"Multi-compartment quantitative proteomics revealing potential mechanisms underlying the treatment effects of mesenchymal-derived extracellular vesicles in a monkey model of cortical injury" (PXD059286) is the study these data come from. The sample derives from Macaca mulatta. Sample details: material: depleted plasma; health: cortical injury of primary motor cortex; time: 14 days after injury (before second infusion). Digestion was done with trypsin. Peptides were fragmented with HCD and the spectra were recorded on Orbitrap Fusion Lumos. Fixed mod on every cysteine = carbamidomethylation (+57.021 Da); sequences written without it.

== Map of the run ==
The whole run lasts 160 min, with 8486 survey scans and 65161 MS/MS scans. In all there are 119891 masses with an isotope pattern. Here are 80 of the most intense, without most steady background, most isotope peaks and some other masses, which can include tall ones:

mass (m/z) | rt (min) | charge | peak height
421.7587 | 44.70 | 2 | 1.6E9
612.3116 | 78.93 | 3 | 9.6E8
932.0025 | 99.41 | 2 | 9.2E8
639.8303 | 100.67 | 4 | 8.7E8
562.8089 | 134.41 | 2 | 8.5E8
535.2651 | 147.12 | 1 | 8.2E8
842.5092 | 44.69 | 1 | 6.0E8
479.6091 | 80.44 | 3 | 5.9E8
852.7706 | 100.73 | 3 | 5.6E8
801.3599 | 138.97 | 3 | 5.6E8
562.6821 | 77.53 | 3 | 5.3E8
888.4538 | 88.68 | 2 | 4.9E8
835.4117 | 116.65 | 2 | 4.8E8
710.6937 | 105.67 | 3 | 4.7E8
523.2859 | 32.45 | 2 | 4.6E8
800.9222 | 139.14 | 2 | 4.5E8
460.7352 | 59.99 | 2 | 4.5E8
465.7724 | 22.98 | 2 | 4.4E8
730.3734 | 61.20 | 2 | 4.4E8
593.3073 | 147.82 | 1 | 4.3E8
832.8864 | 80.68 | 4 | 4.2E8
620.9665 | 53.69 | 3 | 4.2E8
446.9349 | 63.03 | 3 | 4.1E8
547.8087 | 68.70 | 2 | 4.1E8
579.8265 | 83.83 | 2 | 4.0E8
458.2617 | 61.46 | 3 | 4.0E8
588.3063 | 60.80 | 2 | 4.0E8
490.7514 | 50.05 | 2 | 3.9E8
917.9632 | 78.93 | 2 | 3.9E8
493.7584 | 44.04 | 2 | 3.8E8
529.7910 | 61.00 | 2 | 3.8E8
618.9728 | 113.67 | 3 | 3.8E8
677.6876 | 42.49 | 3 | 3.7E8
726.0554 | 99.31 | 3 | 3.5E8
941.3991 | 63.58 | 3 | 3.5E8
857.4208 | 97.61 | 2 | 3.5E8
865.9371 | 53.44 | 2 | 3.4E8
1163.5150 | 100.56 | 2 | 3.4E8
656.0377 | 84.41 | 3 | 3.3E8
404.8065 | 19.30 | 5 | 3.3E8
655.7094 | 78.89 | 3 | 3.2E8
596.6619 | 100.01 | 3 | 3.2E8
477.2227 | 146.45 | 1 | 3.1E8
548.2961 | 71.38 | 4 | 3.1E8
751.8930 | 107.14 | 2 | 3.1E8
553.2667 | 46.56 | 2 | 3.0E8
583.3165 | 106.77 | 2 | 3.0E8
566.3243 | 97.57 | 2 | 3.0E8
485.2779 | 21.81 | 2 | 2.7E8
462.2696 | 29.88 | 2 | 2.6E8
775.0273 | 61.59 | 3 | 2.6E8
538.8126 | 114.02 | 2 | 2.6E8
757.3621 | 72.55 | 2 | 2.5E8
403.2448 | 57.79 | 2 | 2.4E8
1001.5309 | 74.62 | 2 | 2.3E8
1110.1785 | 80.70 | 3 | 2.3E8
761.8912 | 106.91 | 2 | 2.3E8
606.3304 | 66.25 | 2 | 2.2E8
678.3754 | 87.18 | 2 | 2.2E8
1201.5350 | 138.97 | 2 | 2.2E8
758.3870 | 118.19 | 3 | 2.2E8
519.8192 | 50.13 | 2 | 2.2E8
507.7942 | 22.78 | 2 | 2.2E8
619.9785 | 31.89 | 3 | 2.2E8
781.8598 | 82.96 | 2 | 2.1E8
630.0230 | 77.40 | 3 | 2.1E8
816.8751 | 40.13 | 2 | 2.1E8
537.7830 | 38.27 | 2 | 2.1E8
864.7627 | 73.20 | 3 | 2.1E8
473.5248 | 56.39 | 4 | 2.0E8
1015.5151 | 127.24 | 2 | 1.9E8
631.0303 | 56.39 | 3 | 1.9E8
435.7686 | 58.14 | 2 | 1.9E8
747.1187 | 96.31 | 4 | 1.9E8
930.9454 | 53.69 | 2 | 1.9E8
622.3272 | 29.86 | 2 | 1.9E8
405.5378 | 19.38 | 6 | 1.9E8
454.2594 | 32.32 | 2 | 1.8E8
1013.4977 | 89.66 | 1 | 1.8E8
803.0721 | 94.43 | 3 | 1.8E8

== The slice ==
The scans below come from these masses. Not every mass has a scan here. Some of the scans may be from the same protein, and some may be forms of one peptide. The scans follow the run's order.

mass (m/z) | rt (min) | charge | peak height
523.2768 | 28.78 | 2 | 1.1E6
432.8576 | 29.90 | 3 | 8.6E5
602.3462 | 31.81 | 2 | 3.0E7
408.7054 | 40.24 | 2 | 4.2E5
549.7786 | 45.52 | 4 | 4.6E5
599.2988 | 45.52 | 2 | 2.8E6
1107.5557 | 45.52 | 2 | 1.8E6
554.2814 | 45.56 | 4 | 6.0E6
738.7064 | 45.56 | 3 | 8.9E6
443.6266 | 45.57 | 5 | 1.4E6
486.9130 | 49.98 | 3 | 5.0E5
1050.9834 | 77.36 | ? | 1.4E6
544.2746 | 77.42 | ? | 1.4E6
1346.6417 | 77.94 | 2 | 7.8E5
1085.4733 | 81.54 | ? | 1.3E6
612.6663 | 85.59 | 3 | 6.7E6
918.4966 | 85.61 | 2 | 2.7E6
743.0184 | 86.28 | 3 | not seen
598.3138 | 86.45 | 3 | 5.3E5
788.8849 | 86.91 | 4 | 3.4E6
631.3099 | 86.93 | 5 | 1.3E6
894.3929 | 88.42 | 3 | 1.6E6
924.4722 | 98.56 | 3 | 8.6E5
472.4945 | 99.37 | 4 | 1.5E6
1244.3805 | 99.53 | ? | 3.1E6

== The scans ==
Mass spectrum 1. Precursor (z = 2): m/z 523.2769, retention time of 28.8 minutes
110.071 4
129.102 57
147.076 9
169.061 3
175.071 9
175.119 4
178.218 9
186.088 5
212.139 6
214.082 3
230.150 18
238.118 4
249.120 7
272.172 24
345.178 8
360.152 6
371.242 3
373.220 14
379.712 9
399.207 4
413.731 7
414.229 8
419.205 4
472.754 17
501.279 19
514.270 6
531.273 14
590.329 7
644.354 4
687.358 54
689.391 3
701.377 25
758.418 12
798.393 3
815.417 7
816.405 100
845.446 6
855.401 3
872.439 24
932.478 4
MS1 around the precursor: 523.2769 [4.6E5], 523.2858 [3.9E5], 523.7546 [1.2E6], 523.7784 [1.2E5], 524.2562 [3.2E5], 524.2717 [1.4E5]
Likeliest peptide: TKDGLCVPR
Match confidence: high
Other possibilities: n/a
Protein: Apolipoprotein M (APOM, F7CSV4)
Ions assigned: y1 (175.119), y2 (272.172), y3 (371.242), y4 (531.273), y5 (644.354), y6 (701.377), y7 (816.405), y8++ (472.754), b2 (230.150), b3 (345.178), y7-H2O (798.393), b2-H2O (212.139), p-H2O++ (514.270)
Another precursor seems to contribute: SSGQWQTPR (2+), giving b2 (175.071), b4 (360.152), y3 (373.220), y4 (501.279), y5 (687.358), y6 (815.417), y7 (872.439)

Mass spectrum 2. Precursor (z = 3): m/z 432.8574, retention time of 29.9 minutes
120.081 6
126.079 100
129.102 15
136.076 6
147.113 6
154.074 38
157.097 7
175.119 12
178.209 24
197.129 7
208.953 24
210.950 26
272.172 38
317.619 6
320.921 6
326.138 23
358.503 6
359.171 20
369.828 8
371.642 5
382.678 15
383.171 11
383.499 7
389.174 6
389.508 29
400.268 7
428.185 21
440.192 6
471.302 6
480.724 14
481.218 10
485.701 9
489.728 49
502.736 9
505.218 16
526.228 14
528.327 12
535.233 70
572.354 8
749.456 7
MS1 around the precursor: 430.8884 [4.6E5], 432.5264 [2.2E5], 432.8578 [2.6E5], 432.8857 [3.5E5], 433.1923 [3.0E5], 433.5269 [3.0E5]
Likeliest peptide: not identified

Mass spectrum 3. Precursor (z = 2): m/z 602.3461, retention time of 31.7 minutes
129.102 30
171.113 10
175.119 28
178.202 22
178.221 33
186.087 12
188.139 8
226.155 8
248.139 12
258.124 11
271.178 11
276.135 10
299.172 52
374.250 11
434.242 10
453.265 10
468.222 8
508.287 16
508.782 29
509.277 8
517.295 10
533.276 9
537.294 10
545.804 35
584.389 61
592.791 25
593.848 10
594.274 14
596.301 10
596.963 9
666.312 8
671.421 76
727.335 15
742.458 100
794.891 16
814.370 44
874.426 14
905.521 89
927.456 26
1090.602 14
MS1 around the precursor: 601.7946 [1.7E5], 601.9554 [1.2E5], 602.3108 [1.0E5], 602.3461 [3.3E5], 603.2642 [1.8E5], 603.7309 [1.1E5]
Likeliest peptide: none found

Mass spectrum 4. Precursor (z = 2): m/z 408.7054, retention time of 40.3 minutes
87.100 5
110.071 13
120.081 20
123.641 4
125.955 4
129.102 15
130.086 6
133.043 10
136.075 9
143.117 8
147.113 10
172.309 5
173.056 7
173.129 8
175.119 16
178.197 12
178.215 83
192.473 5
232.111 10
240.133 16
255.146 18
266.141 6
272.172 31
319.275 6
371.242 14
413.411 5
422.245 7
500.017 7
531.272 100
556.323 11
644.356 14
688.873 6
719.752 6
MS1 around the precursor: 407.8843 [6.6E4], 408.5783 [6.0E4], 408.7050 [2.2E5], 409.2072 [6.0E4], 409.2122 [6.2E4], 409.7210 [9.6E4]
Relative to scan 1, this peptide measures about 229.14 Da lighter. Shared peaks include that scan's y1, y2, y3, y4 and y5.
Likeliest peptide: DGLCVPR
Match confidence: high
Other possibilities: n/a
Protein: Apolipoprotein M (APOM, F7CSV4)
Ions assigned: y1 (175.119), y2 (272.172), y3 (371.242), y4 (531.272), y4++ (266.141), y5 (644.356), b2 (173.056), y2-NH3 (255.146), imm(C(cam)) (133.043)

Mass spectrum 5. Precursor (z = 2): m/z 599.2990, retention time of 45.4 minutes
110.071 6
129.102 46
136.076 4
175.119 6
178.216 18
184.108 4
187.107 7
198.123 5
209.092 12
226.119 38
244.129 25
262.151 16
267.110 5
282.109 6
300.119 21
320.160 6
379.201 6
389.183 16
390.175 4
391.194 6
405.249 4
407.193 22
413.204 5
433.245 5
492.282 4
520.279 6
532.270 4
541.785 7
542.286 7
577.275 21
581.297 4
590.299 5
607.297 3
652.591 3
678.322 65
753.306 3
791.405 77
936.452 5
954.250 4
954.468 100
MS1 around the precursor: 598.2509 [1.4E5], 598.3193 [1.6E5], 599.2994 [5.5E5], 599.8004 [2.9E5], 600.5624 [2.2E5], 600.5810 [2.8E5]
Likeliest peptide: DKYLTWESR
Match confidence: high
Other possibilities: n/a
Protein: IGHA*22 (IGHA, A0AA48P8J6)
Ions assigned: y1 (175.119), y2 (262.151), y3 (391.194), y4 (577.275), y5 (678.322), y6 (791.405), y7 (954.468), y8++ (541.785), b2 (244.129), b3 (407.193), b4 (520.279), b7 (936.452), b2-H2O (226.119), b3-H2O (389.183), a3 (379.201), a4 (492.282), p-H2O++ (590.299), internal KYL (405.249), imm(Y) (136.076), y8++ 13C (542.286)

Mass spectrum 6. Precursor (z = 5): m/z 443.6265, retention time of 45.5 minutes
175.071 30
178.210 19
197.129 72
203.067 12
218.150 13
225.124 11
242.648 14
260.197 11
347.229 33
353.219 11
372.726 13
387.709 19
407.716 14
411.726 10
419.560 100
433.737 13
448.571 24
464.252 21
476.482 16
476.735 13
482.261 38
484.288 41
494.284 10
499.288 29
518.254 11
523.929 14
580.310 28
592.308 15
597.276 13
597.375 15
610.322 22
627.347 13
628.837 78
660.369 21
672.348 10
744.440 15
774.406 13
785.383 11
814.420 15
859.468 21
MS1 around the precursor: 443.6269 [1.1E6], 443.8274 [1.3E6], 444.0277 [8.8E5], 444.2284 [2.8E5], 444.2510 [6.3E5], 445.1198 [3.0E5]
Likeliest peptide: ELKEQQDSPGDKDFLHSLK
Match confidence: high
Other possibilities: n/a
Protein: Alpha-2-antiplasmin (EGK_07989, G7NHS7)
Ions assigned: y2 (260.197), y3 (347.229), y4 (484.288), y4++ (242.648), y5 (597.375), y6 (744.440), y6++ (372.726), y7 (859.468), y8++ (494.284), y10++ (580.310), y11++ (628.837), y11+++ (419.560), y12++ (672.348), y12+++ (448.571), y14-NH3++ (785.383), b2-H2O (225.124), b3-H2O (353.219), b4-H2O (482.261), b5-H2O (610.322), internal DS-CO (175.071), internal DS (203.067), internal LKEQ (499.288)

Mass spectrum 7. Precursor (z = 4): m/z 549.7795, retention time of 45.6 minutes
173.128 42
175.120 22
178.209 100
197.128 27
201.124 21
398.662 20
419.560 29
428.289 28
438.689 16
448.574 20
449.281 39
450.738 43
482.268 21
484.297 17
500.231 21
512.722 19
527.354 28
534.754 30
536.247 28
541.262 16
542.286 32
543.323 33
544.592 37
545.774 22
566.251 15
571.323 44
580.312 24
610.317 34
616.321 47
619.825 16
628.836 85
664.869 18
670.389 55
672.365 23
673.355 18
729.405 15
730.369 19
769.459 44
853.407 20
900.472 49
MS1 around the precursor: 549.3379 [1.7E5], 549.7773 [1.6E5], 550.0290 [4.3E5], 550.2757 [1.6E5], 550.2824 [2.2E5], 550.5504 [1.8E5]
Likeliest peptide: [-18.0106]-ELKEQQDSPGDKDFLHSLK
Match confidence: very low
Other possibilities: n/a
Protein: Alpha-2-antiplasmin (EGK_07989, G7NHS7), if the peptide is right
Ions assigned: y4 (484.297), y10++ (580.312), y11++ (628.836), y11+++ (419.560), y12+++ (448.574), b4 (482.268), b5 (610.317), b7 (853.407), y11-H2O++ (619.825), a2 (197.128)

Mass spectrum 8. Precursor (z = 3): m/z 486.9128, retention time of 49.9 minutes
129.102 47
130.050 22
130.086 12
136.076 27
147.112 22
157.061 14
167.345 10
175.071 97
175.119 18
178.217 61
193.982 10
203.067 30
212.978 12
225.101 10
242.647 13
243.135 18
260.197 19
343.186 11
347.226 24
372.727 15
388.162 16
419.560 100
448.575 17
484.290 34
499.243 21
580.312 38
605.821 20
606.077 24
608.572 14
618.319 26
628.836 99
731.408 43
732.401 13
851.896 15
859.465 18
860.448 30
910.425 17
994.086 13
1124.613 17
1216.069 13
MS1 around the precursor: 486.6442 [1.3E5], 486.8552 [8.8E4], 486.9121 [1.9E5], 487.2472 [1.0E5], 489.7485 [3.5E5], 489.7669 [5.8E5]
Against scan 6, the neutral mass is about 755.38 Da lighter. Recurring here: that scan's y3, y4, y4++, y6++, y7, y10++, y11++ and y11+++.
Likeliest peptide: DSPGDKDFLHSLK
Match confidence: high
Other possibilities: n/a
Protein: Alpha-2-antiplasmin (EGK_07989, G7NHS7)
Ions assigned: y1 (147.112), y2 (260.197), y3 (347.226), y4 (484.290), y4++ (242.647), y6++ (372.727), y7 (859.465), y10++ (580.312), y11++ (628.836), y11+++ (419.560), b2 (203.067), y1-H2O (129.102), y1-NH3 (130.086), a2 (175.071)

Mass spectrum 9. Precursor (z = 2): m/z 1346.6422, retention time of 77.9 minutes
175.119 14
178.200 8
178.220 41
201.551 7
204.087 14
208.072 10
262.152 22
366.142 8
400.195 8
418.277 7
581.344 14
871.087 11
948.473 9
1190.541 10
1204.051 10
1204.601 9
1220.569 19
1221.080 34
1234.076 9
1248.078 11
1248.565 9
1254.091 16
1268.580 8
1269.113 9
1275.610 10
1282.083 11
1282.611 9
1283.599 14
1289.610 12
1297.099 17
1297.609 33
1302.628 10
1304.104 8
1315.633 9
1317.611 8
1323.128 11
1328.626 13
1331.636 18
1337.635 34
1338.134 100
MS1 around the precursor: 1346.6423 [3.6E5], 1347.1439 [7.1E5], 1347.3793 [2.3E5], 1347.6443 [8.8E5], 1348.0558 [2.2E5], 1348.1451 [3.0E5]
Likeliest peptide: no peptide assigned

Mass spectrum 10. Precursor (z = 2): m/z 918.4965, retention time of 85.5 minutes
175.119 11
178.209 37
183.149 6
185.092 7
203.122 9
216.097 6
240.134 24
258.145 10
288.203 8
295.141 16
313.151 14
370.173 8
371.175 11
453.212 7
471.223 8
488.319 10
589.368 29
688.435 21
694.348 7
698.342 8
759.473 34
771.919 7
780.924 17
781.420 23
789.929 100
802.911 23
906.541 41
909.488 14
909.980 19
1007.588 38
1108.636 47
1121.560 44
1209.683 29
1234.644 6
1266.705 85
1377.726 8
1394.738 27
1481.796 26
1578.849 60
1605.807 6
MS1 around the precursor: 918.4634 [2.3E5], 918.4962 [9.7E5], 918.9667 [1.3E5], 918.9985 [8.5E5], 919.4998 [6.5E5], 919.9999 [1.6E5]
Likeliest peptide: KEPSQGTTTFAVTSILR
Match confidence: high
Other possibilities: n/a
Protein: IGHA*22 (IGHA, A0AA48P8J6)
Ions assigned: y1 (175.119), y2 (288.203), y4 (488.319), y5 (589.368), y6 (688.435), y7 (759.473), y8 (906.541), y9 (1007.588), y10 (1108.636), y11 (1209.683), y12 (1266.705), y14 (1481.796), y15 (1578.849), y15++ (789.929), b2 (258.145), y13-NH3 (1377.726), y15-H2O++ (780.924), y15-NH3++ (781.420), b2-H2O (240.134), p-H2O++ (909.488), p-NH3++ (909.980), internal PS (185.092), internal SQ (216.097), internal PSQ-H2O (295.141), internal PSQ (313.151), internal PSQG (370.173), internal PSQGT (471.223)

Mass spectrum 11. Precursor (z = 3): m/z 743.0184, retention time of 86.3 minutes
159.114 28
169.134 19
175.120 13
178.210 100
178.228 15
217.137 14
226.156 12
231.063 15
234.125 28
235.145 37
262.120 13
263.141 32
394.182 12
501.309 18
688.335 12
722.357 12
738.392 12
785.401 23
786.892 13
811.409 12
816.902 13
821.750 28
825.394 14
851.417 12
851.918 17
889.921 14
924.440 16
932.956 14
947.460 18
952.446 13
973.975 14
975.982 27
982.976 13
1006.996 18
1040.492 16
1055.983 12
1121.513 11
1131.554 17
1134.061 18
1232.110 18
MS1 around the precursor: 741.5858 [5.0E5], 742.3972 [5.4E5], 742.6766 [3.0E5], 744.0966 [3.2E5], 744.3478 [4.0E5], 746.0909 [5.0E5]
Likeliest peptide: none found

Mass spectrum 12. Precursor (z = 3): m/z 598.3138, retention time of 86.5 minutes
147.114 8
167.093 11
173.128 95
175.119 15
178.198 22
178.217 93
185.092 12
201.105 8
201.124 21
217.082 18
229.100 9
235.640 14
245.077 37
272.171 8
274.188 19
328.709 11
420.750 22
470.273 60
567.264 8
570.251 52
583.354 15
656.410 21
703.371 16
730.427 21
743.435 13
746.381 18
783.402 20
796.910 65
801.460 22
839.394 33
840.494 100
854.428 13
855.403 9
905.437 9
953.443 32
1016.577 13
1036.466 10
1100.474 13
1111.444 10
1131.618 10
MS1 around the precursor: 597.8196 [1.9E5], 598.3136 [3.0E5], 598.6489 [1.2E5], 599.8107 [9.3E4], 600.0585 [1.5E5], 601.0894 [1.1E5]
Likeliest peptide: SLTSCLDSKAFLPTPR
Match confidence: high
Other possibilities: n/a
Protein: Apolipoprotein M (APOM, F7CSV4)
Ions assigned: y1 (175.119), y2 (272.171), y4 (470.273), y4++ (235.640), y5 (583.354), y6 (730.427), y7 (801.460), y9 (1016.577), y10 (1131.618), y13++ (746.381), y14++ (796.910), b2 (201.124), a2 (173.128)

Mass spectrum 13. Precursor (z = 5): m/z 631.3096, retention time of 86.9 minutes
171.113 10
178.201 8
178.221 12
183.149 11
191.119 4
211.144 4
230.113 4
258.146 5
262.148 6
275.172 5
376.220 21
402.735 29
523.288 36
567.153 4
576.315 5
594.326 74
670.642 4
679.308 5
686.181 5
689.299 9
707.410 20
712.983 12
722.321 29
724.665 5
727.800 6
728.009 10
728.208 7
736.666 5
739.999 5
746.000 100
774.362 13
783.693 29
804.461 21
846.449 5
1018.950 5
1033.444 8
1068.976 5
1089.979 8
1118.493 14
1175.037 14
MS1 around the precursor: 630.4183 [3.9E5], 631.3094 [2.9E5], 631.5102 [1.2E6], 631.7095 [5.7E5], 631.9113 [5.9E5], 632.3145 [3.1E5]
Likeliest peptide: VAAEDWKKGDTFSCM[+15.9949]VGHEALPLAFTQK
Match confidence: fairly high
Other possibilities: n/a
Protein: IGHA*22 (IGHA, A0AA48P8J6)
Ions assigned: y2 (275.172), y3 (376.220), y4 (523.288), y4++ (262.148), y5 (594.326), y6 (707.410), y7 (804.461), y7++ (402.735), b2 (171.113), b18+++ (679.308), b19+++ (722.321), b20++ (1118.493), b20+++ (746.000), b21++ (1175.037), b21+++ (783.693), y2-NH3 (258.146), y5-H2O (576.315), internal LP-CO (183.149), internal LP (211.144), internal TQ (230.113)

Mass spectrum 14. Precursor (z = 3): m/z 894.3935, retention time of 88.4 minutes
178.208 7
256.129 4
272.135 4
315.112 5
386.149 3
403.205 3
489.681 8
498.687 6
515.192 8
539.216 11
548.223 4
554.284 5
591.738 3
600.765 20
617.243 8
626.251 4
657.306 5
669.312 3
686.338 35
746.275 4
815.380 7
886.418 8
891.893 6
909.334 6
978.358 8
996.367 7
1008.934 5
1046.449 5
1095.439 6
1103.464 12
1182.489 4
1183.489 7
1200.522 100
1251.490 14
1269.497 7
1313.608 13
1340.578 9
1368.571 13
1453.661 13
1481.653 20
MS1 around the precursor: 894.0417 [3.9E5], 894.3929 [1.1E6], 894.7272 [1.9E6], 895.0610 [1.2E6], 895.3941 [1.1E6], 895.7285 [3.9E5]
Likeliest peptide: RDPCGCYSVSSVLPGCAEPWNNR
Match confidence: high
Other possibilities: n/a
Protein: IGHA*22 (IGHA, A0AA48P8J6)
Ions assigned: y3 (403.205), y5 (686.338), y6 (815.380), y7 (886.418), y8 (1046.449), y9 (1103.464), y10 (1200.522), y10++ (600.765), y11 (1313.608), y11++ (657.306), b2 (272.135), b6 (746.275), b7 (909.334), b8 (996.367), b8++ (498.687), b9 (1095.439), b9++ (548.223), b10++ (591.738), b11 (1269.497), b12 (1368.571), b13 (1481.653), y5-NH3 (669.312), y10-NH3 (1183.489), b8-H2O (978.358), b8-H2O++ (489.681), b9-H2O++ (539.216), b11-H2O (1251.490), b11-H2O++ (626.251), a12 (1340.578), a13 (1453.661), internal PCG (315.112), internal PGCA (386.149), internal PGCAE (515.192)

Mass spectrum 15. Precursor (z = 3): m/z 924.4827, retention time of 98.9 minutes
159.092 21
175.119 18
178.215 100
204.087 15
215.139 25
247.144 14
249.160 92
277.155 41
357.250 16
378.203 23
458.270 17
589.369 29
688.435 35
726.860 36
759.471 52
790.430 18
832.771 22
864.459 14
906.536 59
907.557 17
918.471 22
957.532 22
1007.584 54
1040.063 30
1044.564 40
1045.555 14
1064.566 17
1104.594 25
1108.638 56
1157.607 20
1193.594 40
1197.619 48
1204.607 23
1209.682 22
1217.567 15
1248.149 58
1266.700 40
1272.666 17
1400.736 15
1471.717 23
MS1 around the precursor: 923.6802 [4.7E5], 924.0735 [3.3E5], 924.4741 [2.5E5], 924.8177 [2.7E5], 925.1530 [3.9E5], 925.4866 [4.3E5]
Compared with scan 10, the neutral mass is about 935.45 Da heavier. Recurring here: that scan's y5, y6, y7, y8, y9, y10, y11 and y12. Moved by the same mass: that scan's b2 to 1193.594 (b9 here).
Likeliest peptide: YLTWESRKEPSQGTTTFAVTSILR
Match confidence: high
Other possibilities: n/a
Protein: IGHA*22 (IGHA, A0AA48P8J6)
Ions assigned: y1 (175.119), y5 (589.369), y6 (688.435), y7 (759.471), y8 (906.536), y9 (1007.584), y10 (1108.638), y11 (1209.682), y12 (1266.700), y19++ (1040.063), y20++ (1104.594), y21++ (1197.619), y22++ (1248.149), b2 (277.155), b3 (378.203), b8 (1064.566), b9 (1193.594), a2 (249.160), p-H2O+++ (918.471), internal LT (215.139), imm(W) (159.092)

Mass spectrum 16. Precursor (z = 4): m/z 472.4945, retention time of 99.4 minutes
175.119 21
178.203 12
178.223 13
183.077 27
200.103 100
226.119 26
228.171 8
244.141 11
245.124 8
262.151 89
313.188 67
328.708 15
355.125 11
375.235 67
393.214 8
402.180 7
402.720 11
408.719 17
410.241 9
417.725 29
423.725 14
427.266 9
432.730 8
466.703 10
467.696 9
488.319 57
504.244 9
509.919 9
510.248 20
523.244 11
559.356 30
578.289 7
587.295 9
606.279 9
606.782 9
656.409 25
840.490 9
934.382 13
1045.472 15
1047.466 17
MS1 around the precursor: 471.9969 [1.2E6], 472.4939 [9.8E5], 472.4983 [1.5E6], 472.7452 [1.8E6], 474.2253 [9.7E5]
Likeliest peptide: unassigned

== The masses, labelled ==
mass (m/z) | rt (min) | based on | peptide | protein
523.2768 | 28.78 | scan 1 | TKDGLCVPR | APOM
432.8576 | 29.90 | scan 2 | unknown | -
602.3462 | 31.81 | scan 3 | unknown | -
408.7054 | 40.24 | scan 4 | DGLCVPR | APOM
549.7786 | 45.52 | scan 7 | [-18.0106]-ELKEQQDSPGDKDFLHSLK (only a guess) | Alpha-2-antiplasmin (G7NHS7), if the peptide is right
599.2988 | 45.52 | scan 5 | DKYLTWESR | IGHA
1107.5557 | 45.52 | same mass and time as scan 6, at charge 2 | ELKEQQDSPGDKDFLHSLK | Alpha-2-antiplasmin (G7NHS7)
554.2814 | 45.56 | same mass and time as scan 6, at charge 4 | ELKEQQDSPGDKDFLHSLK | Alpha-2-antiplasmin (G7NHS7)
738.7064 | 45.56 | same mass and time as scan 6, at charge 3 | ELKEQQDSPGDKDFLHSLK | Alpha-2-antiplasmin (G7NHS7)
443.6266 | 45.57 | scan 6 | ELKEQQDSPGDKDFLHSLK | Alpha-2-antiplasmin (G7NHS7)
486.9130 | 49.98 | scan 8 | DSPGDKDFLHSLK | Alpha-2-antiplasmin (G7NHS7)
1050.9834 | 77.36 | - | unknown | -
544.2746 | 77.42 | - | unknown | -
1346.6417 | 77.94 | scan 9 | unknown | -
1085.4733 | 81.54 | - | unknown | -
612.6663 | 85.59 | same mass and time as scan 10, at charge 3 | KEPSQGTTTFAVTSILR | IGHA
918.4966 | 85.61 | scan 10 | KEPSQGTTTFAVTSILR | IGHA
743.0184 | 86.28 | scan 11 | unknown | -
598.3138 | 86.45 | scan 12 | SLTSCLDSKAFLPTPR | APOM
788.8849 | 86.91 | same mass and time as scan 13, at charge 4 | VAAEDWKKGDTFSCM[+15.9949]VGHEALPLAFTQK | IGHA
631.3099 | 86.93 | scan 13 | VAAEDWKKGDTFSCM[+15.9949]VGHEALPLAFTQK | IGHA
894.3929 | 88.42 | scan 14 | RDPCGCYSVSSVLPGCAEPWNNR | IGHA
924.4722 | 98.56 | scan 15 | YLTWESRKEPSQGTTTFAVTSILR | IGHA
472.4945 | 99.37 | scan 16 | unknown | -
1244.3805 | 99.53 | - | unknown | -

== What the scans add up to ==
- Scans 1, 4 and 12: 3 peptides of Apolipoprotein M (APOM, F7CSV4). These scans cover residues 90-98 and 163-178 of its 188 residues.
- Scans 5, 10, 13, 14 and 15: 5 peptides of IGHA*22 (IGHA, A0AA48P8J6). These scans cover residues 165-187 and 262-315 of its 341 residues.
- Scans 6 and 8: 2 peptides of Alpha-2-antiplasmin (EGK_07989, G7NHS7). These scans cover residues 443-461 of its 491 residues. Scan 7 may belong here too.